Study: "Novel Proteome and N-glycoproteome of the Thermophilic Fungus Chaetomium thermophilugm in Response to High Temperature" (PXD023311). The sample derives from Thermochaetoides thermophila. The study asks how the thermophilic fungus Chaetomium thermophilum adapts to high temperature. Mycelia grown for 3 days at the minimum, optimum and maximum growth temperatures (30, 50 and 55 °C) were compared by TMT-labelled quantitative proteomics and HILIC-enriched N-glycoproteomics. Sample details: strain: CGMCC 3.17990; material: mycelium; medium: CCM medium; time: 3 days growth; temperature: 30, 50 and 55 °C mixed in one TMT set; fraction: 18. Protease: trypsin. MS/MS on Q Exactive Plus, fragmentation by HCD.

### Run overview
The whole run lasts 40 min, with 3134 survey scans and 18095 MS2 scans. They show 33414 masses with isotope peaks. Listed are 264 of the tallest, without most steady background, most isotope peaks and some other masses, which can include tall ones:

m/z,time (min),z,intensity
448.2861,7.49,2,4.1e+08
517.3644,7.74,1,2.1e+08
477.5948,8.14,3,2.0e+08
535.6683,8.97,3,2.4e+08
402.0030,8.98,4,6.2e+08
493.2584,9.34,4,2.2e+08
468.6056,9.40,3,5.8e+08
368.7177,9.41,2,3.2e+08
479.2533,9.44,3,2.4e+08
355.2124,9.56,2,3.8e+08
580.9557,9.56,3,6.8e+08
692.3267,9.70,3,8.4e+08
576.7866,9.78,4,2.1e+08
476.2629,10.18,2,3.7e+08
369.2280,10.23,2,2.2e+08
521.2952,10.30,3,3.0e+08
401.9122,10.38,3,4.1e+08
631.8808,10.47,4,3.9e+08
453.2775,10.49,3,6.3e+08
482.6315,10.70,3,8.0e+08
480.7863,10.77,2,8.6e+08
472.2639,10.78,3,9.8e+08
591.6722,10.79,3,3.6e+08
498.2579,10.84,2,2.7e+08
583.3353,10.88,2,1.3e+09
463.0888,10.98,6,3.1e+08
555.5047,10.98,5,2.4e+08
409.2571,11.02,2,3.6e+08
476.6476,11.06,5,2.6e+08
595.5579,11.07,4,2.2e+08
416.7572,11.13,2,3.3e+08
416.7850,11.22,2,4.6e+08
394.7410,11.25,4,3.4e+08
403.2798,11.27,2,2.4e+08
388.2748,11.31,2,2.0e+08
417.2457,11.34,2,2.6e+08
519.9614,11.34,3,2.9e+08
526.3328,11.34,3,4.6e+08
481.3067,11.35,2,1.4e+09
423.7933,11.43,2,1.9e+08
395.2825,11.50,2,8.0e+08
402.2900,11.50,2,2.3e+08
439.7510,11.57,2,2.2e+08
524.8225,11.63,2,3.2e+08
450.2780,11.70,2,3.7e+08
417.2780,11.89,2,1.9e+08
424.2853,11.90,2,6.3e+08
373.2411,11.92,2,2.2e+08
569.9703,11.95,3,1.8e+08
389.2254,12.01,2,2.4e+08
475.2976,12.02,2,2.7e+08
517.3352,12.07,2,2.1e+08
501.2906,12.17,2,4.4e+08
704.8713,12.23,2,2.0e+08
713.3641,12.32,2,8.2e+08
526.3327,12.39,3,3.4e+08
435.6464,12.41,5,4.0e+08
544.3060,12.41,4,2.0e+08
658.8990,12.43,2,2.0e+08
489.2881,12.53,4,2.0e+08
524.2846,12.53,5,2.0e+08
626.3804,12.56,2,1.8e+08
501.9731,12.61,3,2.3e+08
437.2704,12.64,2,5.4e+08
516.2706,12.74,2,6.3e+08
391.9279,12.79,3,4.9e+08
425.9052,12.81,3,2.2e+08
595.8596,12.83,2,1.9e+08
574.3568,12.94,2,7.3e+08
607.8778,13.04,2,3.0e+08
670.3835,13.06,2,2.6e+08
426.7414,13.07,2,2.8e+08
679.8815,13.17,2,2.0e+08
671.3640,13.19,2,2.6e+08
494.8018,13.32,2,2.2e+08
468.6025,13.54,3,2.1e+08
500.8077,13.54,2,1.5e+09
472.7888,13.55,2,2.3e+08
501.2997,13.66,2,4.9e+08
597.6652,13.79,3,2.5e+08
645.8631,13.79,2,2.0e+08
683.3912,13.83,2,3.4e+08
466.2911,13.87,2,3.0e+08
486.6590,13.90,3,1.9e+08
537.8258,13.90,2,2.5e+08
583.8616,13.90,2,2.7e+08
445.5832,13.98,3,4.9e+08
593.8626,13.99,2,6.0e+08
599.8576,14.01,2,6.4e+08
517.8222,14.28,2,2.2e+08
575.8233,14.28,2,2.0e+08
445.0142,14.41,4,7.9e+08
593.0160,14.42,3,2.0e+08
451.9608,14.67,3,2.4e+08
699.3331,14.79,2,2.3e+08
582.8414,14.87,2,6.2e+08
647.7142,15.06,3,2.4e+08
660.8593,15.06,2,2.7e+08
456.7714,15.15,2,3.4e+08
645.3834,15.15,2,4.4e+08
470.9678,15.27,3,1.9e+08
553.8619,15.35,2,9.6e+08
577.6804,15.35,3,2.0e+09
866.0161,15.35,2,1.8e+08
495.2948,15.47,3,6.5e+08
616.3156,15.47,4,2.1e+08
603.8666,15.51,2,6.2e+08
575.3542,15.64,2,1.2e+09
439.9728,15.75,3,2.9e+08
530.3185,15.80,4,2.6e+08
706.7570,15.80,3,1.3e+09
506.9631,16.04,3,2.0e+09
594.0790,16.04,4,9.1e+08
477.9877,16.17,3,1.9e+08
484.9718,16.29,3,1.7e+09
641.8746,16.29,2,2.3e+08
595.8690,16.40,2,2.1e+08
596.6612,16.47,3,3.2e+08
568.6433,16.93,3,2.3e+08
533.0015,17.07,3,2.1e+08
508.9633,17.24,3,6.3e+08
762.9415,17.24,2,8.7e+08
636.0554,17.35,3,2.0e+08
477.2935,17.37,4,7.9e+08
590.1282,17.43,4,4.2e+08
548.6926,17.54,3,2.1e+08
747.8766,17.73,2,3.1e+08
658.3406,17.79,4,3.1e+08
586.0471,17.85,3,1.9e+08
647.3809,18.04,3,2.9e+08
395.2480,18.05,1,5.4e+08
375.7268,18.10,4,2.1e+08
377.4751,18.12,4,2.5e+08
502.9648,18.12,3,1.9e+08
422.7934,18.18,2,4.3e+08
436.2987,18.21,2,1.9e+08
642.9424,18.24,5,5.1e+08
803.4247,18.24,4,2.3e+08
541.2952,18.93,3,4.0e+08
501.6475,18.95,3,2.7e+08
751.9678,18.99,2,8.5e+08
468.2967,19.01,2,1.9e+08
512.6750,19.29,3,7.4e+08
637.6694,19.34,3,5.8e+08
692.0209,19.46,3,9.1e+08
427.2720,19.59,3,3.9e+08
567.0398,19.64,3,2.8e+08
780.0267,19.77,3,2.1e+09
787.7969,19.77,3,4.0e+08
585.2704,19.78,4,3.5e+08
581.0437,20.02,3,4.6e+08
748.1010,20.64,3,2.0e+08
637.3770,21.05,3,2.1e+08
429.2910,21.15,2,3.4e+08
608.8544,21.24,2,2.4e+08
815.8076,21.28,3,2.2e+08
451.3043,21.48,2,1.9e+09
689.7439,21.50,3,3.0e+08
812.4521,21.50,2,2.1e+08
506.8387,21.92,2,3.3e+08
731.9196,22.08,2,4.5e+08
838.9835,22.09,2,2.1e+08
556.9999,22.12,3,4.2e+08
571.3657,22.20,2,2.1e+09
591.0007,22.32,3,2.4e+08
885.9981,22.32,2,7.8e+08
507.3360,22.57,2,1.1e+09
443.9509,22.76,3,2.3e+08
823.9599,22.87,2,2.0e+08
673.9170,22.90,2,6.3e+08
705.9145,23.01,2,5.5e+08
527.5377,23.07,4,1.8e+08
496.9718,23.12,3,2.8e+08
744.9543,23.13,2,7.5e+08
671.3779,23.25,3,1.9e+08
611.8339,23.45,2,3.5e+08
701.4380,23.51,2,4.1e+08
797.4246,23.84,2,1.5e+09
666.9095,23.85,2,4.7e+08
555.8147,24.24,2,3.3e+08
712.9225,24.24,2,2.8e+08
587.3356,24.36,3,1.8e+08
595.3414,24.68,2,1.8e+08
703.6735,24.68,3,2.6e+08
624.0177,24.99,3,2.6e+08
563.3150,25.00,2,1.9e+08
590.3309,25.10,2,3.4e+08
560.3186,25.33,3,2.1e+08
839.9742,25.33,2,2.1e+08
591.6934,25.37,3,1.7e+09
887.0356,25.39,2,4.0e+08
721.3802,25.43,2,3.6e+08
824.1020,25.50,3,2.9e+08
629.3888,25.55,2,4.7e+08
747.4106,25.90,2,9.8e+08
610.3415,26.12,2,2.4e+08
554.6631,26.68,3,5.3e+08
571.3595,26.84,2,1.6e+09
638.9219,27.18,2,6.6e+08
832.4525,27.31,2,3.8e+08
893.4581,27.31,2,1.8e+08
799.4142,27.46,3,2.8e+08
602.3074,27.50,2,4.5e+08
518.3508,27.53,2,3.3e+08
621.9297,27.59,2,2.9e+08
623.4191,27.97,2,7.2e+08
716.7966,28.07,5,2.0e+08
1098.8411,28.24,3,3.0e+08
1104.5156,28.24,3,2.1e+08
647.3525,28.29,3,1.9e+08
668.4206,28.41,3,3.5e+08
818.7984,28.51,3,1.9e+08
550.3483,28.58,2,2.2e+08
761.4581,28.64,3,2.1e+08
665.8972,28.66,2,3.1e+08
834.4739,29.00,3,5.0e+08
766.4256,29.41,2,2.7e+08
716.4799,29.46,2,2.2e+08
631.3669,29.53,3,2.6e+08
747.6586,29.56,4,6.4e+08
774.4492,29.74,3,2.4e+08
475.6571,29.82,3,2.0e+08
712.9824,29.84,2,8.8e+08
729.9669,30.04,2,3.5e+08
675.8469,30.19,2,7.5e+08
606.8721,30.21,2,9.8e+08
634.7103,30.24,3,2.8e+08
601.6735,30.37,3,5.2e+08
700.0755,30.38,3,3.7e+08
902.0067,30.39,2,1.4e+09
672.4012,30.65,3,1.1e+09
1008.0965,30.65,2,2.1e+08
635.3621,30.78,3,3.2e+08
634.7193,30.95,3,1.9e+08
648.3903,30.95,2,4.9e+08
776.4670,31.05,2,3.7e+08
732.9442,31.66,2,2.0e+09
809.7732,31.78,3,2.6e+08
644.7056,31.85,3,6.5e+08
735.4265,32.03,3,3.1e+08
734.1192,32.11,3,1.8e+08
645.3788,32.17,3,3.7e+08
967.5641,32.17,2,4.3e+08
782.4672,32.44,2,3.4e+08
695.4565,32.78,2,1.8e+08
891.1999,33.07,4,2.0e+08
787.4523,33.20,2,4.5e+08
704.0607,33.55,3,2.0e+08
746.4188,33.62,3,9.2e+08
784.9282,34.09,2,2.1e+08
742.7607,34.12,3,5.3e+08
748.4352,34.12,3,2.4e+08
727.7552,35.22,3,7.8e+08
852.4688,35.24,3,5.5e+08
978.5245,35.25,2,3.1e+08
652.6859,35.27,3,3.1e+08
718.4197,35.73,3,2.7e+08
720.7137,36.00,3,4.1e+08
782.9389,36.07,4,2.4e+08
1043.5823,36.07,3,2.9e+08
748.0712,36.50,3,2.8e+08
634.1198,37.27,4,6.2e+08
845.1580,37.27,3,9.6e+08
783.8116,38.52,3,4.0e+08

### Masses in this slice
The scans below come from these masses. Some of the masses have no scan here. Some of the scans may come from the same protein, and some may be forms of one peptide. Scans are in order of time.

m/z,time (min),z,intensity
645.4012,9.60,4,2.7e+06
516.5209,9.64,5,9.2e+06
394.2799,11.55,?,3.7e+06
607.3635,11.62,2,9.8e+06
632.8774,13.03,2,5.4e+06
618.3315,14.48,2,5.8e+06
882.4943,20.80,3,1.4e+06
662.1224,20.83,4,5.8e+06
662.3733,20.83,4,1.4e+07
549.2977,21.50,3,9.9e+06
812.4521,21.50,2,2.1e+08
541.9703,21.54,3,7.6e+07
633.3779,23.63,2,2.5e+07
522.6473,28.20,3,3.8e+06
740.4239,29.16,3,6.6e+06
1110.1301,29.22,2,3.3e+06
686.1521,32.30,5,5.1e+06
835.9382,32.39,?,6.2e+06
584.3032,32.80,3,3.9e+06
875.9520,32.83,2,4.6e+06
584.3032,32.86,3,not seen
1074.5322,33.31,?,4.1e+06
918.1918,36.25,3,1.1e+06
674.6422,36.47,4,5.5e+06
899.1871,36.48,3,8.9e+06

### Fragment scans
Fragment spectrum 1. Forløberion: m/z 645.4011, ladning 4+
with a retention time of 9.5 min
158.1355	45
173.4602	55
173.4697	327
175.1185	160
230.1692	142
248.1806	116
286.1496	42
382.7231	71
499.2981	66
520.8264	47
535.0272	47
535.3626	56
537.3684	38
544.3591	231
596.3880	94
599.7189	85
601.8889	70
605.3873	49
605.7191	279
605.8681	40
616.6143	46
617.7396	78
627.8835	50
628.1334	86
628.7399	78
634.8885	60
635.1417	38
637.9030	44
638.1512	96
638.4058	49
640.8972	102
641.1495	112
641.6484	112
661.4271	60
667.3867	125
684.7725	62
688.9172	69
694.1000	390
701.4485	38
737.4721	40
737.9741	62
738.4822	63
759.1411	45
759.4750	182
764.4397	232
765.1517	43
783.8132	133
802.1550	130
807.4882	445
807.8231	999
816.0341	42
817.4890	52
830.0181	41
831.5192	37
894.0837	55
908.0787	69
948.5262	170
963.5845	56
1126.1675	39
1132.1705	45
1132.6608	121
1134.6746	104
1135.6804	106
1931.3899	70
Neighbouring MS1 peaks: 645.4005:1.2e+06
Call: (tmt)-K(tmt)K(tmt)EEAK(tmt)PSPPAPVQR
ID confidence: 99%
Peak identities: y1 = 175.1185, whole tag = 230.1692, y2-NH3 = 286.1496, y7²⁺ = 382.7231, y4 = 499.2981, b3²⁺ = 537.3684, b6³⁺ = 544.3591, b4²⁺ = 601.8889, b8³⁺ = 605.7191, precursor-H2O⁴⁺ = 640.8972, precursor-NH3⁴⁺ = 641.1495, y6 = 667.3867, y11²⁺ = 688.9172, b11³⁺ = 694.1000, b13³⁺ = 759.4750, y7 = 764.4397, b14³⁺ = 802.1550, b6²⁺ = 816.0341, b8²⁺ = 908.0787, y9 = 948.5262

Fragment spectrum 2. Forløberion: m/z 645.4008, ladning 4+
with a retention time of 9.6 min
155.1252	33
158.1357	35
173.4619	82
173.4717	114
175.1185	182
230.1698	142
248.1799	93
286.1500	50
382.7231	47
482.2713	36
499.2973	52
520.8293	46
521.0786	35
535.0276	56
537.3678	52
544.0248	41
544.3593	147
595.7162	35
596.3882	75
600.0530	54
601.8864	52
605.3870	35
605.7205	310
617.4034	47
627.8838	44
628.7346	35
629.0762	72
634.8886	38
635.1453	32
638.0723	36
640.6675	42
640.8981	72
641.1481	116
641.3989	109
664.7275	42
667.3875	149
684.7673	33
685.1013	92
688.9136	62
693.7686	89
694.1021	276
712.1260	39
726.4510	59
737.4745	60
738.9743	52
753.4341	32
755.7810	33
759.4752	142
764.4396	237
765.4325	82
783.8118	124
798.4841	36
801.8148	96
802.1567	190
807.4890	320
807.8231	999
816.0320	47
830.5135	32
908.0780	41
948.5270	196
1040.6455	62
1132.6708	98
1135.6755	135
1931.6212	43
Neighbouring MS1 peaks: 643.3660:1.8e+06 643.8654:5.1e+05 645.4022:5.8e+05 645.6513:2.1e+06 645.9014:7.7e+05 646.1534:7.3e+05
The same precursor as scan 1 and at about the same time. Recurring here: scan 1's b14³⁺, y1, y4, y6, y7, y7²⁺, y9 and y11²⁺.
Call: (tmt)-K(tmt)K(tmt)EEAK(tmt)PSPPAPVQR
ID confidence: 99%
Peak identities: y1 = 175.1185, whole tag = 230.1698, y2-NH3 = 286.1500, y7²⁺ = 382.7231, y4-NH3 = 482.2713, y4 = 499.2973, b3²⁺ = 537.3678, b6³⁺ = 544.3593, b4²⁺ = 601.8864, b8³⁺ = 605.7205, b9³⁺ = 638.0723, precursor-H2O⁴⁺ = 640.8981, precursor-NH3⁴⁺ = 641.1481, precursor-NH3⁴⁺ 13C = 641.3989, y14³⁺ = 664.7275, y6 = 667.3875, y11²⁺ = 688.9136, b11³⁺ = 694.1021, b12³⁺ = 726.4510, y12²⁺ = 753.4341, b13³⁺ = 759.4752, y7 = 764.4396, b14³⁺ = 802.1567, b6²⁺ = 816.0320, b8²⁺ = 908.0780, y9 = 948.5270, b11²⁺ = 1040.6455

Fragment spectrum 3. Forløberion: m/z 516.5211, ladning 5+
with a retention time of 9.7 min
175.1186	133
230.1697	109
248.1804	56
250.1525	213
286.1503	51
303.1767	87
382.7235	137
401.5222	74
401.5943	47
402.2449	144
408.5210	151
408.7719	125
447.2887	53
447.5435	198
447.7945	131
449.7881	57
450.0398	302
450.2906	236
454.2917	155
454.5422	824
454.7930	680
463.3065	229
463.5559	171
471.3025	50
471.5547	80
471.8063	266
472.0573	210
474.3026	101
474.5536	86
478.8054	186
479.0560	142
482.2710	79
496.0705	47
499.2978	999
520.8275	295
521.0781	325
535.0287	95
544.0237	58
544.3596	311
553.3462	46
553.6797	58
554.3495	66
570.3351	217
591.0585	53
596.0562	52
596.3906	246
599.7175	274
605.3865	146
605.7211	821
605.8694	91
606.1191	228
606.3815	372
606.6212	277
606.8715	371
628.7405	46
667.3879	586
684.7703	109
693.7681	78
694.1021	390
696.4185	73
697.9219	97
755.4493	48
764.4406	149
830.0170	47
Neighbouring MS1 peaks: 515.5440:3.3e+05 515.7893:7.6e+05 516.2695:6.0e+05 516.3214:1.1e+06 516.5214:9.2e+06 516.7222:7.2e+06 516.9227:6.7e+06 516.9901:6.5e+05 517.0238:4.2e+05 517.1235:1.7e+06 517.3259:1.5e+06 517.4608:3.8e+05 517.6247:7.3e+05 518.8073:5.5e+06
Same neutral mass as scan 2, in a different charge state and at about the same time. Recurring here: scan 2's b6³⁺, b8³⁺, b11³⁺, y1, y4, y6, y7 and y7²⁺.
Call: (tmt)-K(tmt)K(tmt)EEAK(tmt)PSPPAPVQR
ID confidence: 99%
Peak identities: y1 = 175.1186, whole tag = 230.1697, y4²⁺ = 250.1525, y2-NH3 = 286.1503, y2 = 303.1767, y7²⁺ = 382.7235, b4³⁺ = 401.5943, y3 = 402.2449, y4-NH3 = 482.2710, y4 = 499.2978, b6³⁺ = 544.3596, y5 = 570.3351, b8³⁺ = 605.7211, y6 = 667.3879, b11³⁺ = 694.1021, y7 = 764.4406

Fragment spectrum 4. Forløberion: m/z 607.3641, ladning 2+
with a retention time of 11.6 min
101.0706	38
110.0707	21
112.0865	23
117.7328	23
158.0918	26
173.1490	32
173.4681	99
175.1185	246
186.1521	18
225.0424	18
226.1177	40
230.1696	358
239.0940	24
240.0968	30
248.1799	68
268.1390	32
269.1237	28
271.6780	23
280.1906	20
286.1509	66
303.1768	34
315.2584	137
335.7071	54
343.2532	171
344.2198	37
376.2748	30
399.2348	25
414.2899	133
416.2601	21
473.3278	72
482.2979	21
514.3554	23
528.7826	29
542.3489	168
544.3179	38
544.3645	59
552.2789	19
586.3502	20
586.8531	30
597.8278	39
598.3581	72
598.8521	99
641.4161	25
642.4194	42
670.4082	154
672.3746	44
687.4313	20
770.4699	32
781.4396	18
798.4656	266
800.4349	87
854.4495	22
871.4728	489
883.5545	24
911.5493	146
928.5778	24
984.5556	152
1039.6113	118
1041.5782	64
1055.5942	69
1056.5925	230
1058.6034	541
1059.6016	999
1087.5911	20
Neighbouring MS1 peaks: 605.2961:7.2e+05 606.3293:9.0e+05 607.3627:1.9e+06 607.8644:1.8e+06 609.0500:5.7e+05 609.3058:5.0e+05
Call: (tmt)-IAQQQLQR
ID confidence: 99%
Peak identities: Q immonium = 101.0706, R-NH3 immonium = 112.0865, y1-NH3 = 158.0918, y1 = 175.1185, whole tag = 230.1696, y2-NH3 = 286.1509, y2 = 303.1768, a1 = 315.2584, b1 = 343.2532, y3-NH3 = 399.2348, b2 = 414.2899, y3 = 416.2601, a3 = 514.3554, b3 = 542.3489, y4 = 544.3179, precursor-H2O²⁺ = 598.3581, precursor-NH3²⁺ = 598.8521, b4 = 670.4082, y5 = 672.3746, a5 = 770.4699, b5-NH3 = 781.4396, b5 = 798.4656, y6 = 800.4349, y7-NH3 = 854.4495, y7 = 871.4728, a6 = 883.5545, b6 = 911.5493, b7 = 1039.6113

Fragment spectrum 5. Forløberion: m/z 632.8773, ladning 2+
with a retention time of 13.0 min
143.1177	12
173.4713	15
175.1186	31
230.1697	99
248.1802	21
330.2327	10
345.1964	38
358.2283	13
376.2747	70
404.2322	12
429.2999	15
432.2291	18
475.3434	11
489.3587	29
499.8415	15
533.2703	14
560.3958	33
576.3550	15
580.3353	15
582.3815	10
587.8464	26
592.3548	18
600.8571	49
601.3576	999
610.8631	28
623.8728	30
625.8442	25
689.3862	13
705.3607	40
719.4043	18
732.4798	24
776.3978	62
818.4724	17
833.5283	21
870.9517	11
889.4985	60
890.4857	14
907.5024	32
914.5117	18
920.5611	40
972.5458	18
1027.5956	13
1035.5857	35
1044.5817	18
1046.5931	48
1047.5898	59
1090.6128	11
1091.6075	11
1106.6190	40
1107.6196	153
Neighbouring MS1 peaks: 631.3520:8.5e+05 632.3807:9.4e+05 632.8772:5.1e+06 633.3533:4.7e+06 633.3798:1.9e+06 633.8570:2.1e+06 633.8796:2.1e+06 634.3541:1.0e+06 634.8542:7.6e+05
Call: (tmt)-DSTTAALK(tmt)
ID confidence: 99%
Peak identities: whole tag = 230.1697, b1 = 345.1964, y5-NH3²⁺ = 358.2283, y1 = 376.2747, a2 = 404.2322, b2 = 432.2291, y2 = 489.3587, b3 = 533.2703, y3 = 560.3958, precursor-H2O²⁺ = 623.8728, b5 = 705.3607, y5 = 732.4798, b6 = 776.3978, y6 = 833.5283, y7 = 920.5611

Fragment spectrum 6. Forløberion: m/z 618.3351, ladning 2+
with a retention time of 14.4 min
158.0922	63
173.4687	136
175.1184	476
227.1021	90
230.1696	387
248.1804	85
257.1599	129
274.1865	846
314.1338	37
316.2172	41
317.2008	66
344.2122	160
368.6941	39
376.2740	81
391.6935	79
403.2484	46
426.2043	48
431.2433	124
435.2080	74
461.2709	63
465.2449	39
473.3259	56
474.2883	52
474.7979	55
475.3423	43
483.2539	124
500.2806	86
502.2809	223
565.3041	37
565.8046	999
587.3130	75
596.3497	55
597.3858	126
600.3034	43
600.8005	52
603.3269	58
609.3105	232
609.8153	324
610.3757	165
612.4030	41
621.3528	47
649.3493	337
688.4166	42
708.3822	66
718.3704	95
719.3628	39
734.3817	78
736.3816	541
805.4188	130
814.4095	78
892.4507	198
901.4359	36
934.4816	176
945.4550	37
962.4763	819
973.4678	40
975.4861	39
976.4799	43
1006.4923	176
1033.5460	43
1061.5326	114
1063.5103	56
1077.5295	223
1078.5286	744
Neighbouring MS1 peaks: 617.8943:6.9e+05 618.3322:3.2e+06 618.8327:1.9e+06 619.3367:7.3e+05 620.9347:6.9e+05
Call: (tmt)-NSAFSPEVR
ID confidence: 90%
Peak identities: y1-NH3 = 158.0922, y1 = 175.1184, internal PE = 227.1021, whole tag = 230.1696, y2-NH3 = 257.1599, y2 = 274.1865, internal SPE = 314.1338, a1 = 316.2172, b1 = 344.2122, a2 = 403.2484, b2 = 431.2433, a3 = 474.2883, y4-NH3 = 483.2539, y4 = 500.2806, b3 = 502.2809, y5 = 587.3130, precursor-NH3²⁺ = 609.8153, a4 = 621.3528, b4 = 649.3493, a5 = 708.3822, b5-H2O = 718.3704, y6 = 734.3817, b5 = 736.3816, y7 = 805.4188, y8 = 892.4507, a7 = 934.4816, b7-NH3 = 945.4550, b7 = 962.4763

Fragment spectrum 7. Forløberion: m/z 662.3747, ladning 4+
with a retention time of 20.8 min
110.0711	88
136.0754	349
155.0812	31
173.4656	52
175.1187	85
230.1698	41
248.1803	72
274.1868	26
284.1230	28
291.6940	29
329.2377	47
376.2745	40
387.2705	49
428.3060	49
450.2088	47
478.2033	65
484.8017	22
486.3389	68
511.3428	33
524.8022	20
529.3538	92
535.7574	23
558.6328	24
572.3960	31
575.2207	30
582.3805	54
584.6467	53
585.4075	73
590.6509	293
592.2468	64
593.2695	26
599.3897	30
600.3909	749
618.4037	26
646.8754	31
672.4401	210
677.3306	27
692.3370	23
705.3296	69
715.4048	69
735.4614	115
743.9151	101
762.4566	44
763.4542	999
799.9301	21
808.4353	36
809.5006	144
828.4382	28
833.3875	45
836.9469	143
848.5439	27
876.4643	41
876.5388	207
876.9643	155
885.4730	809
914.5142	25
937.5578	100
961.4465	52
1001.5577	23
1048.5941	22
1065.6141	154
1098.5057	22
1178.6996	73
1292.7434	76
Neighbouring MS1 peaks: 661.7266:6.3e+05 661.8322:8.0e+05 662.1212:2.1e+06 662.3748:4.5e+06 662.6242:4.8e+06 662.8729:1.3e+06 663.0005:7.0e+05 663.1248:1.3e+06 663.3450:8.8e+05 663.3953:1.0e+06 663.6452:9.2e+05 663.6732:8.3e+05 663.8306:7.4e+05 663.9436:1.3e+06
Call: (tmt)-VVTAYIPGEGHNIQQHSVVLVR isolated at M+1
ID confidence: 99%
Peak identities: H immonium = 110.0711, Y immonium = 136.0754, internal PG = 155.0812, y1 = 175.1187, whole tag = 230.1698, y2 = 274.1868, internal PGE = 284.1230, b1 = 329.2377, y3 = 387.2705, b2 = 428.3060, internal PGEGH = 478.2033, y4 = 486.3389, b3-H2O = 511.3428, y9-NH3²⁺ = 524.8022, b3 = 529.3538, a4 = 572.3960, b4-H2O = 582.3805, y5 = 585.4075, y16³⁺ = 590.6509, internal PGEGHN = 592.2468, b4 = 600.3909, y11²⁺ = 646.8754, y6 = 672.4401, y12²⁺ = 715.4048, a5 = 735.4614, y13²⁺ = 743.9151, b5 = 763.4542, y14-NH3²⁺ = 799.9301, y14²⁺ = 808.4353, y7 = 809.5006, y15-NH3²⁺ = 828.4382, y15²⁺ = 836.9469, a6 = 848.5439, y16-H2O²⁺ = 876.4643, b6 = 876.5388, y16-NH3²⁺ = 876.9643, y16²⁺ = 885.4730, y8 = 937.5578, y9-NH3 = 1048.5941, y9 = 1065.6141, y10 = 1178.6996, y11 = 1292.7434

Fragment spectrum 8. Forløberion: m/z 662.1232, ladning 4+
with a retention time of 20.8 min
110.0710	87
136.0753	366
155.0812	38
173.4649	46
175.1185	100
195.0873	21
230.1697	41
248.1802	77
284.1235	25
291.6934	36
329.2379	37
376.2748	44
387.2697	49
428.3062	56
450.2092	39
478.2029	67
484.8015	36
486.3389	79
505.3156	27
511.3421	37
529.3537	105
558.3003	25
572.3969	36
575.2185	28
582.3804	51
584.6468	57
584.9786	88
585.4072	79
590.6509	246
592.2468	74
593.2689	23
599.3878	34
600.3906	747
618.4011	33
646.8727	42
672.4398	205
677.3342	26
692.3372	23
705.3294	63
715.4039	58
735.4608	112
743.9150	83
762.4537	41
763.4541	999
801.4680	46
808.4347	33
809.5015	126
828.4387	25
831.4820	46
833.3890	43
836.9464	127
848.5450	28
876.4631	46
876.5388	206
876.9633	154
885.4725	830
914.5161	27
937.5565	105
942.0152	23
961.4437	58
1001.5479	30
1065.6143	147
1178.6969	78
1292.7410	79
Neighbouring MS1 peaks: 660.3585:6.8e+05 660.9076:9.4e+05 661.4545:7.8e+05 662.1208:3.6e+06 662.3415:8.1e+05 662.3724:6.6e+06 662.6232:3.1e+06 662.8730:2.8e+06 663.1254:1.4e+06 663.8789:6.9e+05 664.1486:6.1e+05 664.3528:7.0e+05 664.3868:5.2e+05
Call: (tmt)-VVTAYIPGEGHNIQQHSVVLVR
ID confidence: 99%
Peak identities: H immonium = 110.0710, Y immonium = 136.0753, internal PG = 155.0812, y1 = 175.1185, internal GH = 195.0873, whole tag = 230.1697, internal PGE = 284.1235, b1 = 329.2379, y3 = 387.2697, b2 = 428.3062, internal PGEGH = 478.2029, y4 = 486.3389, b3-H2O = 511.3421, b3 = 529.3537, y15³⁺ = 558.3003, a4 = 572.3969, b4-H2O = 582.3804, y5 = 585.4072, y16³⁺ = 590.6509, internal PGEGHN = 592.2468, b4 = 600.3906, y11²⁺ = 646.8727, y6 = 672.4398, y12²⁺ = 715.4039, a5 = 735.4608, y13²⁺ = 743.9150, b5 = 763.4541, y14²⁺ = 808.4347, y7 = 809.5015, y15-NH3²⁺ = 828.4387, y15²⁺ = 836.9464, a6 = 848.5450, y16-H2O²⁺ = 876.4631, b6 = 876.5388, y16-NH3²⁺ = 876.9633, y16²⁺ = 885.4725, y8 = 937.5565, y17²⁺ = 942.0152, y9 = 1065.6143, y10 = 1178.6969, y11 = 1292.7410

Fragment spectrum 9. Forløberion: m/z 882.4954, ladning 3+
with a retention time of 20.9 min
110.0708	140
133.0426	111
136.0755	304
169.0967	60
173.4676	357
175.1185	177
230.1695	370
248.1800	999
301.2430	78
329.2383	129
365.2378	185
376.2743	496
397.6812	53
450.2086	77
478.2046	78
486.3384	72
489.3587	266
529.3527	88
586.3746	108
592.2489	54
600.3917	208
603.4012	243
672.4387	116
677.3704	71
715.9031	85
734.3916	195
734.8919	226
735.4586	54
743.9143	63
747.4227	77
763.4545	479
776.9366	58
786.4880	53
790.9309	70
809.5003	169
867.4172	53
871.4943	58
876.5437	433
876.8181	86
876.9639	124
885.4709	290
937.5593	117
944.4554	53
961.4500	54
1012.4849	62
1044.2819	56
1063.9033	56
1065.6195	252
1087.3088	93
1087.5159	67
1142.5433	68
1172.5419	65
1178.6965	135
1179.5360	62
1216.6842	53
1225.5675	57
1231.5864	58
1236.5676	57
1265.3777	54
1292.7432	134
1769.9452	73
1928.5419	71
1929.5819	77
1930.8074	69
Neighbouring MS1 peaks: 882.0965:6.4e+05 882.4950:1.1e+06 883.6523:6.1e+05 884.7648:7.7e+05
Same neutral mass as scan 8, at another charge and at about the same time. Recurring here: that scan's y6, y7, y8, y9, y10, y11, y13²⁺ and y16²⁺.
Call: (tmt)-VVTAYIPGEGHNIQQHSVVLVR
ID confidence: 99%
Peak identities: H immonium = 110.0708, Y immonium = 136.0755, y1 = 175.1185, whole tag = 230.1695, a1 = 301.2430, b1 = 329.2383, internal PGEGH = 478.2046, y4 = 486.3384, b3 = 529.3527, internal PGEGHN = 592.2489, b4 = 600.3917, y6 = 672.4387, b11²⁺ = 677.3704, b12²⁺ = 734.3916, b12²⁺ 13C = 734.8919, a5 = 735.4586, y13²⁺ = 743.9143, b5 = 763.4545, b13²⁺ = 790.9309, y7 = 809.5003, b6 = 876.5437, precursor-NH3³⁺ = 876.8181, y16-NH3²⁺ = 876.9639, y16²⁺ = 885.4709, y8 = 937.5593, y9 = 1065.6195, y10 = 1178.6965, b10 = 1216.6842, y11 = 1292.7432, y16 = 1769.9452

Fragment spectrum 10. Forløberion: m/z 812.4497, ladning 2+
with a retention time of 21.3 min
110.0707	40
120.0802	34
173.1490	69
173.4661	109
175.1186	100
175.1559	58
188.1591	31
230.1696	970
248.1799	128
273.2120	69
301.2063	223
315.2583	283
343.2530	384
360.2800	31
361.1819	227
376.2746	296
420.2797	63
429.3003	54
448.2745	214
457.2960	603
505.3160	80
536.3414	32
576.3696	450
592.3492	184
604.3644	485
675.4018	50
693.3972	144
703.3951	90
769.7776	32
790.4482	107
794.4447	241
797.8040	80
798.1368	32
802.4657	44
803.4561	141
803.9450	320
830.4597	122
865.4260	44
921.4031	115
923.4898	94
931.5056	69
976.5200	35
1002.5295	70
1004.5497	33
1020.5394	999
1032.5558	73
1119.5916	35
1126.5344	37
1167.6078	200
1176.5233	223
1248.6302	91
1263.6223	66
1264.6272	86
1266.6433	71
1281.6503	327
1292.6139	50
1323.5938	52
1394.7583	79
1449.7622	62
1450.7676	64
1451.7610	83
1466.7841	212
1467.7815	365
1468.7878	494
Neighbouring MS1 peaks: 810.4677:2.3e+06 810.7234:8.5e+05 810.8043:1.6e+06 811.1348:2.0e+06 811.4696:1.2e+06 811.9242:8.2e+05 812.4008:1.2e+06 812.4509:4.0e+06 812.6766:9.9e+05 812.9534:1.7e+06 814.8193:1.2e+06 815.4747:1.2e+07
Call: (tmt)-INFPETTSEK(tmt)
ID confidence: 99%
Peak identities: F immonium = 120.0802, whole tag = 230.1696, a1 = 315.2583, b1 = 343.2530, y1 = 376.2746, a2 = 429.3003, b2 = 457.2960, y2 = 505.3160, a3 = 576.3696, y3 = 592.3492, b3 = 604.3644, y4 = 693.3972, y5 = 794.4447, a5 = 802.4657, precursor-NH3²⁺ = 803.9450, b5 = 830.4597, y6 = 923.4898, b6 = 931.5056, y7-H2O = 1002.5295, y7 = 1020.5394, b7 = 1032.5558, b8 = 1119.5916, y8 = 1167.6078, b9 = 1248.6302, y9-NH3 = 1264.6272, y9 = 1281.6503

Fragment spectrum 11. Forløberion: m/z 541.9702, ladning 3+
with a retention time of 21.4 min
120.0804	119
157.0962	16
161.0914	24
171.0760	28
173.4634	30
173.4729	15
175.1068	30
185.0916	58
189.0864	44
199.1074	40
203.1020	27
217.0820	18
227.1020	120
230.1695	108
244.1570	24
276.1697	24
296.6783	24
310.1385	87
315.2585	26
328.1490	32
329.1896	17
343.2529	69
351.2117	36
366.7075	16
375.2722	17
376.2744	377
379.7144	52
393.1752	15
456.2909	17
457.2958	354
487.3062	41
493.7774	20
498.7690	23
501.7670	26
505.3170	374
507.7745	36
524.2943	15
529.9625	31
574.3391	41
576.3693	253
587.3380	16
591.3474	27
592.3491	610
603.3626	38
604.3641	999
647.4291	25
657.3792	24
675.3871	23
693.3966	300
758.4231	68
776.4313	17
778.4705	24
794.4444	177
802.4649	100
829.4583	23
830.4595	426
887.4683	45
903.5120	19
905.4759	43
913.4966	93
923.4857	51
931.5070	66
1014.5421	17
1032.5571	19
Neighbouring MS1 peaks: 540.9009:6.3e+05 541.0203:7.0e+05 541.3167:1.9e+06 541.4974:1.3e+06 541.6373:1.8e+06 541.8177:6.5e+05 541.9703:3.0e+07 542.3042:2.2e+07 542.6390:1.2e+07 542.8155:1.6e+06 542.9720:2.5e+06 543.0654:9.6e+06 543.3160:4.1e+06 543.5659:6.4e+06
Same neutral mass as scan 10, in a different charge state and at about the same time. Shared peaks include scan 10's b6, b7, y1, y2, y3, y4, y5 and y6.
Call: (tmt)-INFPETTSEK(tmt)
ID confidence: 99%
Peak identities: F immonium = 120.0804, internal TS-CO = 161.0914, internal TS-H2O = 171.0760, internal TT-CO = 175.1068, internal TT-H2O = 185.0916, internal TS = 189.0864, internal PE-CO = 199.1074, internal TT = 203.1020, internal SE = 217.0820, internal PE = 227.1020, whole tag = 230.1695, y2-H2O²⁺ = 244.1570, y3²⁺ = 296.6783, internal PET-H2O = 310.1385, a1 = 315.2585, internal PET = 328.1490, b1 = 343.2529, y1 = 376.2744, b2 = 457.2958, y2-H2O = 487.3062, y7-H2O²⁺ = 501.7670, y2 = 505.3170, y3-H2O = 574.3391, a3 = 576.3693, b3-NH3 = 587.3380, y3 = 592.3491, b3 = 604.3641, y4-H2O = 675.3871, y4 = 693.3966, y5-H2O = 776.4313, y5 = 794.4444, a5 = 802.4649, b5 = 830.4595, a6 = 903.5120, y6-H2O = 905.4759, b6-H2O = 913.4966, y6 = 923.4857, b6 = 931.5070, b7-H2O = 1014.5421, b7 = 1032.5571

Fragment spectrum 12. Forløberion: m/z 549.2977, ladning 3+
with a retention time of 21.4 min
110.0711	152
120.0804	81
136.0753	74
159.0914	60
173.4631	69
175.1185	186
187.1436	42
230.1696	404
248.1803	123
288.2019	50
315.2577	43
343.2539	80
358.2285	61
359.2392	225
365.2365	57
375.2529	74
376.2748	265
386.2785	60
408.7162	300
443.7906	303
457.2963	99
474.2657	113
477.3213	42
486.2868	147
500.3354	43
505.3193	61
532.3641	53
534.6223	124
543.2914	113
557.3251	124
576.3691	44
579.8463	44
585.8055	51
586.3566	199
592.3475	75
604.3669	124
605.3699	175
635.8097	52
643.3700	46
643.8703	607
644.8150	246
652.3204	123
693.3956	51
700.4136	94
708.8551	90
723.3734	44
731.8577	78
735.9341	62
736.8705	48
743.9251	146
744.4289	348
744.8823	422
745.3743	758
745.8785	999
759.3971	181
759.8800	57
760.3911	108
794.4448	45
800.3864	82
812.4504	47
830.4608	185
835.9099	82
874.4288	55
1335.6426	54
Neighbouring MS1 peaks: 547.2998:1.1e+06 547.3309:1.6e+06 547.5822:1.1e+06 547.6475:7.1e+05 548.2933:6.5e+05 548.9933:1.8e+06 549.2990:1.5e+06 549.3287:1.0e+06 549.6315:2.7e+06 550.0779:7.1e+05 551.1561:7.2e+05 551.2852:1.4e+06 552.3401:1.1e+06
Call: (tmt)-INFPETTSEK(tmt) with a sodium ion in place of a proton (+21.982 Da) (unlocalised)
ID confidence: 40%
Peak identities: F immonium = 120.0804, whole tag = 230.1696, a1 = 315.2577, b1 = 343.2539, y1 = 376.2748, b2 = 457.2963, y2 = 505.3193, precursor-H2O³⁺ = 543.2914, a3 = 576.3691, b3-H2O = 586.3566, y3 = 592.3475, b3 = 604.3669, y9²⁺ = 652.3204, y4 = 693.3956, y5 = 794.4448

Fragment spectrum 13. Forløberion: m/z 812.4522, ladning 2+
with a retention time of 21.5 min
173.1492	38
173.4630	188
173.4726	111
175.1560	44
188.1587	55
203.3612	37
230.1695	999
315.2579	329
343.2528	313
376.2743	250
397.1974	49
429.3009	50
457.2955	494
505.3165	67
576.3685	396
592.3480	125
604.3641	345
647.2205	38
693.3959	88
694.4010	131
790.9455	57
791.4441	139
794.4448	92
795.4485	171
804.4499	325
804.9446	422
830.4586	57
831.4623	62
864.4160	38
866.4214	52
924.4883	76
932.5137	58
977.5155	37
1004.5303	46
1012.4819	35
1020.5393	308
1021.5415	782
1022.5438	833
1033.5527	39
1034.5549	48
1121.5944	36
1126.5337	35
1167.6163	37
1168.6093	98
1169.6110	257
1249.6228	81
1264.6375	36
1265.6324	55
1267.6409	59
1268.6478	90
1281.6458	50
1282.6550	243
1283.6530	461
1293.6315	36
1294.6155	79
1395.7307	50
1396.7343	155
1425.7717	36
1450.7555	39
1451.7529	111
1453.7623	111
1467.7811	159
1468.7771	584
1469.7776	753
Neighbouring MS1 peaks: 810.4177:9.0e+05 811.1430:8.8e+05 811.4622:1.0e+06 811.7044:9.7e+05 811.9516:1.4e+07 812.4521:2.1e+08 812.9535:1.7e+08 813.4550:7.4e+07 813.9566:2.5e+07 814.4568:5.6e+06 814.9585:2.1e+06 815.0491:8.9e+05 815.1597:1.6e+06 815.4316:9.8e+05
Same neutral mass as scan 11, in a different charge state and at about the same time. Shared peaks include scan 11's b2, b3, b5, y1, y2, y3, y4 and y5.
Call: (tmt)-INFPETTSEK(tmt)
ID confidence: 99%
Peak identities: whole tag = 230.1695, a1 = 315.2579, b1 = 343.2528, y1 = 376.2743, a2 = 429.3009, b2 = 457.2955, y2 = 505.3165, a3 = 576.3685, y3 = 592.3480, b3 = 604.3641, y4 = 693.3959, y5 = 794.4448, b5 = 830.4586, y7 = 1020.5393, y8 = 1167.6163, y9 = 1281.6458

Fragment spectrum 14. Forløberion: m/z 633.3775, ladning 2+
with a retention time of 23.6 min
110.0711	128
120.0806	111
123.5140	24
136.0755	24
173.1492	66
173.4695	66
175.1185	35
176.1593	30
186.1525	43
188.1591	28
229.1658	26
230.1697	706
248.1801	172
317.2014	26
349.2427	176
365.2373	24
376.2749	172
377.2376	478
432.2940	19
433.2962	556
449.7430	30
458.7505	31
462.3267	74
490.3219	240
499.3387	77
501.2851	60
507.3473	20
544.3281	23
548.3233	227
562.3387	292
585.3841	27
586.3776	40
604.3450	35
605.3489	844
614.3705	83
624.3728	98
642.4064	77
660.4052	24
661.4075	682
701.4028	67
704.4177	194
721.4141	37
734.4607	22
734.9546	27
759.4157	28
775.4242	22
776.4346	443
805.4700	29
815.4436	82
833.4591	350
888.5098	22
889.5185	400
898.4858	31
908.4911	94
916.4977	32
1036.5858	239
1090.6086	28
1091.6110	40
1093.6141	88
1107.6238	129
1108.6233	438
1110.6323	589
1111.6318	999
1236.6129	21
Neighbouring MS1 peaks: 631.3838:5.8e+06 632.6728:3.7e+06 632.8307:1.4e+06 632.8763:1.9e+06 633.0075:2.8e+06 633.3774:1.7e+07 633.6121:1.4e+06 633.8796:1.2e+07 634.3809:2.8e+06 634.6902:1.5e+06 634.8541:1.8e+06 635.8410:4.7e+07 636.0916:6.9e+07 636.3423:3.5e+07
Call: (tmt)-FIDVEGK(tmt)
ID confidence: 99%
Peak identities: F immonium = 120.0806, whole tag = 230.1697, a1 = 349.2427, y1 = 376.2749, b1 = 377.2376, y2 = 433.2962, a2 = 462.3267, b2 = 490.3219, y3-H2O = 544.3281, y3 = 562.3387, b3 = 605.3489, precursor-H2O²⁺ = 624.3728, y4 = 661.4075, b4 = 704.4177, y5 = 776.4346, a5 = 805.4700, b5-H2O = 815.4436, b5 = 833.4591, y6 = 889.5185

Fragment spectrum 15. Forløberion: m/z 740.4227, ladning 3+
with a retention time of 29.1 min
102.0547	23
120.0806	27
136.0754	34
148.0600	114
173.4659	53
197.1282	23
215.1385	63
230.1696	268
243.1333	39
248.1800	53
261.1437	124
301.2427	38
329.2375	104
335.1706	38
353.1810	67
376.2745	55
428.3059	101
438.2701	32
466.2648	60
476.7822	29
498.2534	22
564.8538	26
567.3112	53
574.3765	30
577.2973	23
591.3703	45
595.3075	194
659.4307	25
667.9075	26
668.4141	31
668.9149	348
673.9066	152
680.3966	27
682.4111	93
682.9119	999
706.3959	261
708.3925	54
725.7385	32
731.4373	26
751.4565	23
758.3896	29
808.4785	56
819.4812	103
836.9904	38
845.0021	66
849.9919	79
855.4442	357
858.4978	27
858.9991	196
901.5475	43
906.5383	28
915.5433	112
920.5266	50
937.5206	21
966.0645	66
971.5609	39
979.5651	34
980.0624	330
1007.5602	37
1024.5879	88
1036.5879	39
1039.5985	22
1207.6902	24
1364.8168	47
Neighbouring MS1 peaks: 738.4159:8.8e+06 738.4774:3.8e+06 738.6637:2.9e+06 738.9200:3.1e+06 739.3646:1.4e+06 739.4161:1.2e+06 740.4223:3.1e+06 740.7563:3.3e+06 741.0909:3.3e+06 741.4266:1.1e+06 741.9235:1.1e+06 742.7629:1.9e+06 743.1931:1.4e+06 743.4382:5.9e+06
Call: (tmt)-VVYDITSK(tmt)PPGTIELE
ID confidence: 99%
Peak identities: E immonium = 102.0547, Y immonium = 136.0754, y1 = 148.0600, internal IT-H2O = 197.1282, internal IT = 215.1385, whole tag = 230.1696, y2-H2O = 243.1333, y2 = 261.1437, a1 = 301.2427, b1 = 329.2375, internal PPGT = 353.1810, b2 = 428.3059, internal PPGTI = 466.2648, internal PGTIE = 498.2534, b3 = 591.3703, internal PPGTIE = 595.3075, internal ITSK(tmt) = 659.4307, b8-H2O²⁺ = 673.9066, b8²⁺ = 682.9119, b4 = 706.3959, b9²⁺ = 731.4373, y7 = 758.3896, b11²⁺ = 808.4785, b5 = 819.4812, b12-H2O²⁺ = 849.9919, y8 = 855.4442, b12²⁺ = 858.9991, b13-H2O²⁺ = 906.5383, b13²⁺ = 915.5433, b6 = 920.5266, a7 = 979.5651, b14²⁺ = 980.0624, b7 = 1007.5602, b8 = 1364.8168

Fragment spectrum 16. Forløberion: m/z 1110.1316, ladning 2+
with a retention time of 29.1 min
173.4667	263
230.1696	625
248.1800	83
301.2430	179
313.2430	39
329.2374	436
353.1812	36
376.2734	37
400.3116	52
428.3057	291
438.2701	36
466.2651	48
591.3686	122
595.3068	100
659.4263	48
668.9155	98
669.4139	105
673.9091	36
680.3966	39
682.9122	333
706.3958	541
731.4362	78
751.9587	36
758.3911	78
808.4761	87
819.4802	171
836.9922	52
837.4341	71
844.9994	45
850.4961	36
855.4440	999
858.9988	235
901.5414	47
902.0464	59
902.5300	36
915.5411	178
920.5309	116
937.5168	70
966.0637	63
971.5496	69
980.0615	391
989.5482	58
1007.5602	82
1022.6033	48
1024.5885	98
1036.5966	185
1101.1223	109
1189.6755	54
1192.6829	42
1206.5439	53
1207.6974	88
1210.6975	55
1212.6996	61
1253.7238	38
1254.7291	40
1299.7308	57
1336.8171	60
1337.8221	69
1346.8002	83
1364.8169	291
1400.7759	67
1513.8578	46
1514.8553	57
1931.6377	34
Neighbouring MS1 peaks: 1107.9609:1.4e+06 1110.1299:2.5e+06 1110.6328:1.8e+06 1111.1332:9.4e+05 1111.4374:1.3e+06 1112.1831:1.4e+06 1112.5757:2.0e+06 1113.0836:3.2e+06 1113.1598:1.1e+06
Same neutral mass as scan 15, at another charge and at about the same time. Recurring here: scan 15's b8²⁺, b9²⁺, b11²⁺, b12²⁺, b13²⁺, b14²⁺, y7 and y8.
Call: (tmt)-VVYDITSK(tmt)PPGTIELE
ID confidence: 99%
Peak identities: whole tag = 230.1696, a1 = 301.2430, b1 = 329.2374, internal PPGT = 353.1812, a2 = 400.3116, b2 = 428.3057, internal PPGTI = 466.2651, b3 = 591.3686, internal PPGTIE = 595.3068, internal ITSK(tmt) = 659.4263, b8-H2O²⁺ = 673.9091, b8²⁺ = 682.9122, b4 = 706.3958, b9²⁺ = 731.4362, y7 = 758.3911, b11²⁺ = 808.4761, b5 = 819.4802, y8-H2O = 837.4341, y8 = 855.4440, b12²⁺ = 858.9988, b13²⁺ = 915.5411, b6 = 920.5309, b14-NH3²⁺ = 971.5496, b14²⁺ = 980.0615, b7-H2O = 989.5482, b7 = 1007.5602, b15²⁺ = 1036.5966, precursor-H2O²⁺ = 1101.1223, y9 = 1212.6996, y10 = 1299.7308, a8 = 1336.8171, a8 13C = 1337.8221, b8-H2O = 1346.8002, b8 = 1364.8169, y11 = 1400.7759, y12 = 1513.8578, y12 13C = 1514.8553

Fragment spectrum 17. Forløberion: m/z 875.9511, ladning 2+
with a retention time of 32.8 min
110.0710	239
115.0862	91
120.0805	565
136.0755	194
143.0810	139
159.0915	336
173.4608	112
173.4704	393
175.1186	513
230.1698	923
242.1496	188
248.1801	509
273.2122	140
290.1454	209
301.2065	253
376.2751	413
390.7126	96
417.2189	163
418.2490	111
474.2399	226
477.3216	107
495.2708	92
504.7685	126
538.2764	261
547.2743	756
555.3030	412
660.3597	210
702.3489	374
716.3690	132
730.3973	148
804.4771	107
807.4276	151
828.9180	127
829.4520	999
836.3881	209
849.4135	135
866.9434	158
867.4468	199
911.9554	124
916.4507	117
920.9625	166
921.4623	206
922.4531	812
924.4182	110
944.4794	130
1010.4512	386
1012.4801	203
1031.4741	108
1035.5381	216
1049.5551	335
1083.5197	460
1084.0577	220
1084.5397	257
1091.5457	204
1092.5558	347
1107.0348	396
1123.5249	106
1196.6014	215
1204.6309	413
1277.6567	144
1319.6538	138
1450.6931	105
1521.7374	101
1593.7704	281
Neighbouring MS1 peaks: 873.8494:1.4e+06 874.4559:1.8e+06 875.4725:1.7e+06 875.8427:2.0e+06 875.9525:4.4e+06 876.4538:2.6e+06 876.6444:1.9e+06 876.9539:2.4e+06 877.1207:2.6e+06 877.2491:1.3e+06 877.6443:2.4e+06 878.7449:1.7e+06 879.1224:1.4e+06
Call: (tmt)-AMDLFDLGLENQR
ID confidence: 99%
Peak identities: F immonium = 120.0805, y1 = 175.1186, whole tag = 230.1698, a1 = 273.2122, b1 = 301.2065, y3 = 417.2189, b3 = 547.2743, b4 = 660.3597, y6 = 716.3690, b5 = 807.4276, y7 = 829.4520, precursor-H2O²⁺ = 866.9434, precursor-NH3²⁺ = 867.4468, b6 = 922.4531, y8 = 944.4794, b7 = 1035.5381, y9 = 1091.5457, b8 = 1092.5558, y10 = 1204.6309, y11 = 1319.6538, y12 = 1450.6931

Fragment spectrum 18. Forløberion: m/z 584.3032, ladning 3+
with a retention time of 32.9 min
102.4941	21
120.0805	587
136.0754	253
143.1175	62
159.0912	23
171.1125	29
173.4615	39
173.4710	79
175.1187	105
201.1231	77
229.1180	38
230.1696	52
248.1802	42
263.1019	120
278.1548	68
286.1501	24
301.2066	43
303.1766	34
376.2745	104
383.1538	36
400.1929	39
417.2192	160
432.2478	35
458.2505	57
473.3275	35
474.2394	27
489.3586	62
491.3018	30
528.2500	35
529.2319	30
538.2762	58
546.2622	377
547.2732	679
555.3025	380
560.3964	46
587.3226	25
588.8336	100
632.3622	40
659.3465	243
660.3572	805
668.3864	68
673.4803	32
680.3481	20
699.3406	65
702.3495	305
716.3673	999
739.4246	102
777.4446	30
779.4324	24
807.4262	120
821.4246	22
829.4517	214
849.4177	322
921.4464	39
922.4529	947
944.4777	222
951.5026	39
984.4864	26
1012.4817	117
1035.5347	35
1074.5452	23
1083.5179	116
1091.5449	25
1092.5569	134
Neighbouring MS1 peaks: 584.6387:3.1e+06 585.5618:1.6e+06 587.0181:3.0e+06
The same neutral mass as scan 17, in a different charge state and at about the same time. Shared peaks include scan 17's b7, b8, y1, y3, y6, y7, y8 and y9.
Call: (tmt)-AMDLFDLGLENQR
ID confidence: 99%
Peak identities: F immonium = 120.0805, internal LG-CO = 143.1175, internal LG = 171.1125, y1 = 175.1187, internal DL-CO = 201.1231, internal DL = 229.1180, whole tag = 230.1696, internal FD = 263.1019, y2-NH3 = 286.1501, b1 = 301.2066, y2 = 303.1766, y3-NH3 = 400.1929, y3 = 417.2192, b2 = 432.2478, y4-H2O = 528.2500, y4-NH3 = 529.2319, y4 = 546.2622, b3 = 547.2732, a4 = 632.3622, y5 = 659.3465, b4 = 660.3572, y6-NH3 = 699.3406, y6 = 716.3673, a5 = 779.4324, b5 = 807.4262, y7 = 829.4517, b6 = 922.4529, y8 = 944.4777, b7 = 1035.5347, b8-H2O = 1074.5452, y9 = 1091.5449, b8 = 1092.5569

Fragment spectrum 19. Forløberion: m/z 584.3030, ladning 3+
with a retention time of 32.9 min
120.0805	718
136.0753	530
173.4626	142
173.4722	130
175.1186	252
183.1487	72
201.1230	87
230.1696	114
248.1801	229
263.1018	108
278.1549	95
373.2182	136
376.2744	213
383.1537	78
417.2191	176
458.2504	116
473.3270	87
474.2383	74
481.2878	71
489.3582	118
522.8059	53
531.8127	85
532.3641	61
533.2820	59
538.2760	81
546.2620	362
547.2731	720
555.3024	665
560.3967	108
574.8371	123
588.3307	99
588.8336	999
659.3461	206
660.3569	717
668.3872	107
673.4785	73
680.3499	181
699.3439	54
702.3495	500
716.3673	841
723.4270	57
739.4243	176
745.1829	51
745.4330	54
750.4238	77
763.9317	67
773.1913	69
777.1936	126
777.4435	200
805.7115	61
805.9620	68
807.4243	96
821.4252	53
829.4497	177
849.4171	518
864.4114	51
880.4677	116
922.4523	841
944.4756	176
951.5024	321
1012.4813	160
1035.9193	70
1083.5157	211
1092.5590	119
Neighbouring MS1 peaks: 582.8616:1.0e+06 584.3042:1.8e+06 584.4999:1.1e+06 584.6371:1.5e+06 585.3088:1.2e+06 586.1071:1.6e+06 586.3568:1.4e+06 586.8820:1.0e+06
Same neutral mass as scan 17, at another charge and at about the same time. Recurring here: that scan's b5, b6, b8, y1, y3, y6, y7 and y8.
Call: (tmt)-AMDLFDLGLENQR
ID confidence: 99%
Peak identities: F immonium = 120.0805, y1 = 175.1186, whole tag = 230.1696, internal FD = 263.1018, y3 = 417.2191, y4 = 546.2620, b3 = 547.2731, y5 = 659.3461, b4 = 660.3569, y6-NH3 = 699.3439, y6 = 716.3673, b5 = 807.4243, y7 = 829.4497, b6 = 922.4523, y8 = 944.4756, b8 = 1092.5590

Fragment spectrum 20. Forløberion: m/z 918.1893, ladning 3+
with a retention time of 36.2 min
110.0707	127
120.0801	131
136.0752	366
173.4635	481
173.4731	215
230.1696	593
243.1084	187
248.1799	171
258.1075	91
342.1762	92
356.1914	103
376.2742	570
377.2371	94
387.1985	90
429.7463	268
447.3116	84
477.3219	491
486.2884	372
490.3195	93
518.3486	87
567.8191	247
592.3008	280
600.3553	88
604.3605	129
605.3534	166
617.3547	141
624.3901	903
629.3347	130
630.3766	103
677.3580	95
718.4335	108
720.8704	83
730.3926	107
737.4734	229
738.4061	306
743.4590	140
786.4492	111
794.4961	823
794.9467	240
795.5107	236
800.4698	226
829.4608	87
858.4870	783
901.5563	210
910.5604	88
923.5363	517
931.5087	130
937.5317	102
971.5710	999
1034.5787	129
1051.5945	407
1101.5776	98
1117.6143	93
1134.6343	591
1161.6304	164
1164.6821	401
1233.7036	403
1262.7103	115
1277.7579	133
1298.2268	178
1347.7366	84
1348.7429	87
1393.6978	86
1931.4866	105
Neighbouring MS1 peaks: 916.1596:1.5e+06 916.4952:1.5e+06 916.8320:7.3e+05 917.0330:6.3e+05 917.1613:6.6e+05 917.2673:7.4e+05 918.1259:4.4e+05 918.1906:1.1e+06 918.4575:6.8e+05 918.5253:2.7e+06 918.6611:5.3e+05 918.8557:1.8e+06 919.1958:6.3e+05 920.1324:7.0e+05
Call: (tmt)-FIDIFE(cam)AEAIK(tmt)IEEAAAK(tmt)
ID confidence: 20%
Not ruled out: (tmt)-FIDIFEAE(cam)AIK(tmt)IEEAAAK(tmt) 15%
The doubt is over which residue is modified.
Peak identities for the first candidate: F immonium = 120.0801, whole tag = 230.1696, y1 = 376.2742, b1 = 377.2371, y2 = 447.3116, b2 = 490.3195, y3 = 518.3486, b3 = 605.3534, b4 = 718.4335, y6-H2O = 829.4608

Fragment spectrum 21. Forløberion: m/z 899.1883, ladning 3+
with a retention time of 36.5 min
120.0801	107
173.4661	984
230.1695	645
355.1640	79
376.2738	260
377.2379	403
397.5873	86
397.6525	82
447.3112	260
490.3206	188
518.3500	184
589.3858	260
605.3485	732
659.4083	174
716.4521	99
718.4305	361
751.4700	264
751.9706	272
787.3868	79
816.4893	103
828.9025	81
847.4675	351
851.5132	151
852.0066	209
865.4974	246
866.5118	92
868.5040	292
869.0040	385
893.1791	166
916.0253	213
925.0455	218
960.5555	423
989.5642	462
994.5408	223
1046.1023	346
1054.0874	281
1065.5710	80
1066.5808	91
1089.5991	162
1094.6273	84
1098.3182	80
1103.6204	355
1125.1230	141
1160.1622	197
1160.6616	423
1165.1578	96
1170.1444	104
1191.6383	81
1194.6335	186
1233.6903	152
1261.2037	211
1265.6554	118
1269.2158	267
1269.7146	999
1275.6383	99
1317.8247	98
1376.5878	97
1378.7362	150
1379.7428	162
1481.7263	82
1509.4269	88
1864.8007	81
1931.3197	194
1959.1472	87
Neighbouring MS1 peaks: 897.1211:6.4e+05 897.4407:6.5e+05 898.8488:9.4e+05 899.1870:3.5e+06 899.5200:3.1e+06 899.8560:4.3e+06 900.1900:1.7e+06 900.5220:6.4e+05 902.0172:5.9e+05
Call: (tmt)-FIDIFEAEAIK(tmt)IEEAAAK(tmt)
ID confidence: 99%
Peak identities: F immonium = 120.0801, whole tag = 230.1695, y1 = 376.2738, b1 = 377.2379, y2 = 447.3112, b2 = 490.3206, y3 = 518.3500, y4 = 589.3858, b3 = 605.3485, y8²⁺ = 659.4083, b4 = 718.4305, y10²⁺ = 751.4700, y10²⁺ 13C = 751.9706, y6 = 847.4675, y12²⁺ = 851.5132, b5 = 865.4974, b11²⁺ = 868.5040, b11²⁺ 13C = 869.0040, precursor-H2O³⁺ = 893.1791, y13²⁺ = 916.0253, b12²⁺ = 925.0455, y7 = 960.5555, b13²⁺ = 989.5642, b6 = 994.5408, y15²⁺ = 1046.1023, b14²⁺ = 1054.0874, b7 = 1065.5710, b7 13C = 1066.5808, b15²⁺ = 1089.5991, y16²⁺ = 1103.6204, b16²⁺ = 1125.1230, y17²⁺ = 1160.1622, y17²⁺ 13C = 1160.6616, b8 = 1194.6335, b9 = 1265.6554, y8 = 1317.8247, b10 = 1378.7362, b10 13C = 1379.7428

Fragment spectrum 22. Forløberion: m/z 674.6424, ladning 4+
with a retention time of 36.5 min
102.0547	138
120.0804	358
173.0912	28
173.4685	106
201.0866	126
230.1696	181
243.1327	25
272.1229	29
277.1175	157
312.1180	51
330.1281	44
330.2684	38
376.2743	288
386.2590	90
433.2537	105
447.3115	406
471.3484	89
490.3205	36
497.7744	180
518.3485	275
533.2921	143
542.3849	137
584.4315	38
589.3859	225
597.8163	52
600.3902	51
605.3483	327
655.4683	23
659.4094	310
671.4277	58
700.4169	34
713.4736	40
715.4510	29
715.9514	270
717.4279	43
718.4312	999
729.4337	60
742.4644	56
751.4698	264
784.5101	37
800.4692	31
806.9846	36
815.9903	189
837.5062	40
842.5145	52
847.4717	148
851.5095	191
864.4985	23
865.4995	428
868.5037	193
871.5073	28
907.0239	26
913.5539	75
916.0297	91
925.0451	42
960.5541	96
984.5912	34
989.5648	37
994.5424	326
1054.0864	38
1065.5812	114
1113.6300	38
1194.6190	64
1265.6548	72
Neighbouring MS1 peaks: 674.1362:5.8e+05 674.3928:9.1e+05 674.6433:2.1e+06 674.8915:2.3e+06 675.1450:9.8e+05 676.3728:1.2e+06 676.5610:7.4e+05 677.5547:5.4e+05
The same neutral mass as scan 21, in a different charge state and at about the same time. Shared peaks include scan 21's y3, y4, y6, y7, y8²⁺, y10²⁺, y12²⁺ and y13²⁺.
Call: (tmt)-FIDIFEAEAIK(tmt)IEEAAAK(tmt)
ID confidence: 99%
Peak identities: E immonium = 102.0547, F immonium = 120.0804, internal EA-CO = 173.0912, internal EA = 201.0866, whole tag = 230.1696, internal IE = 243.1327, internal AEA = 272.1229, internal FE = 277.1175, internal EAE-H2O = 312.1180, internal EAE = 330.1281, y1 = 376.2743, y2 = 447.3115, internal IK(tmt) = 471.3484, b2 = 490.3205, y3 = 518.3485, internal AIK(tmt) = 542.3849, internal IK(tmt)I = 584.4315, y4 = 589.3859, internal K(tmt)IE = 600.3902, b3 = 605.3483, internal AIK(tmt)I = 655.4683, y8²⁺ = 659.4094, internal EAIK(tmt) = 671.4277, b4-H2O = 700.4169, internal IK(tmt)IE = 713.4736, y9²⁺ = 715.9514, b4 = 718.4312, internal K(tmt)IEE = 729.4337, y10-H2O²⁺ = 742.4644, y10²⁺ = 751.4698, y11-H2O²⁺ = 806.9846, y11²⁺ = 815.9903, a5 = 837.5062, y6 = 847.4717, y12²⁺ = 851.5095, b5 = 865.4995, b11²⁺ = 868.5037, y13-H2O²⁺ = 907.0239, y13²⁺ = 916.0297, b12²⁺ = 925.0451, y7 = 960.5541, b13²⁺ = 989.5648, b6 = 994.5424, b14²⁺ = 1054.0864, b7 = 1065.5812, b8 = 1194.6190, b9 = 1265.6548

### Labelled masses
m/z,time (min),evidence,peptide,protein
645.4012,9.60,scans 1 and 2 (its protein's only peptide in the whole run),(tmt)-K(tmt)K(tmt)EEAK(tmt)PSPPAPVQR,Major facilitator superfamily (MFS) profile domain-containing protein (G0S178) (rests on one peptide)
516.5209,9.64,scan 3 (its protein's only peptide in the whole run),(tmt)-K(tmt)K(tmt)EEAK(tmt)PSPPAPVQR,Major facilitator superfamily (MFS) profile domain-containing protein (G0S178) (rests on one peptide)
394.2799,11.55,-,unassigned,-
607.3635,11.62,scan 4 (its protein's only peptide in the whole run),(tmt)-IAQQQLQR,Uncharacterized protein (G0SAN6) (rests on one peptide)
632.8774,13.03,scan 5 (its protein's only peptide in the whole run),(tmt)-DSTTAALK(tmt),Mitochondrial Rho GTPase (G0S8Z5) (rests on one peptide)
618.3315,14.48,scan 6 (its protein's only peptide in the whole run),(tmt)-NSAFSPEVR,Zn(2)-C6 fungal-type domain-containing protein (G0S229) (rests on one peptide)
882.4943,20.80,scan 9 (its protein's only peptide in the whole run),(tmt)-VVTAYIPGEGHNIQQHSVVLVR,37S ribosomal protein S12-like protein (G0S7Q0) (rests on one peptide)
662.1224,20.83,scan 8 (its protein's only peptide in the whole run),(tmt)-VVTAYIPGEGHNIQQHSVVLVR,37S ribosomal protein S12-like protein (G0S7Q0) (rests on one peptide)
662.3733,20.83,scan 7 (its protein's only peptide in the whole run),(tmt)-VVTAYIPGEGHNIQQHSVVLVR isolated at M+1,37S ribosomal protein S12-like protein (G0S7Q0) (rests on one peptide)
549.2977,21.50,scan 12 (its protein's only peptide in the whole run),(tmt)-INFPETTSEK(tmt) with a sodium ion in place of a proton (+21.982 Da); the site is not settled (only a guess),"Uncharacterized protein (G0RZP6), if the peptide is right (rests on one peptide)"
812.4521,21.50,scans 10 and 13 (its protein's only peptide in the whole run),(tmt)-INFPETTSEK(tmt),Uncharacterized protein (G0RZP6) (rests on one peptide)
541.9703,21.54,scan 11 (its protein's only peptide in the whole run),(tmt)-INFPETTSEK(tmt),Uncharacterized protein (G0RZP6) (rests on one peptide)
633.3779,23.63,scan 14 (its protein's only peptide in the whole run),(tmt)-FIDVEGK(tmt),Putative calcium ion binding protein (G0RZ74) (rests on one peptide)
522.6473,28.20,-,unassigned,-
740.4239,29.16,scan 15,(tmt)-VVYDITSK(tmt)PPGTIELE,GMP synthase [glutamine-hydrolyzing] (G0S7K1)
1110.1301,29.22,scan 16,(tmt)-VVYDITSK(tmt)PPGTIELE,GMP synthase [glutamine-hydrolyzing] (G0S7K1)
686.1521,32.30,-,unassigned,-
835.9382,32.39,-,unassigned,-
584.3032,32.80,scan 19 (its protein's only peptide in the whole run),(tmt)-AMDLFDLGLENQR,Homoserine O-acetyltransferase-like protein (G0RZU9) (rests on one peptide)
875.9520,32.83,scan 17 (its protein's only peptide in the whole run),(tmt)-AMDLFDLGLENQR,Homoserine O-acetyltransferase-like protein (G0RZU9) (rests on one peptide)
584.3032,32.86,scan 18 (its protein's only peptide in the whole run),(tmt)-AMDLFDLGLENQR,Homoserine O-acetyltransferase-like protein (G0RZU9) (rests on one peptide)
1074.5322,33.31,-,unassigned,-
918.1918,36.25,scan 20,(tmt)-FIDIFE(cam)AEAIK(tmt)IEEAAAK(tmt) (only a guess),"GMP synthase [glutamine-hydrolyzing] (G0S7K1), if the peptide is right"
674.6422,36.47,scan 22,(tmt)-FIDIFEAEAIK(tmt)IEEAAAK(tmt),GMP synthase [glutamine-hydrolyzing] (G0S7K1)
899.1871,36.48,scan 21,(tmt)-FIDIFEAEAIK(tmt)IEEAAAK(tmt),GMP synthase [glutamine-hydrolyzing] (G0S7K1)

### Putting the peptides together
- Scans 15, 16, 21 and 22: 2 peptides of GMP synthase [glutamine-hydrolyzing] (CTHT_0036600, G0S7K1, Chaetomium thermophilum). These scans cover residues 313-330 and 523-538 of its 538 residues. Scan 20 may belong here too.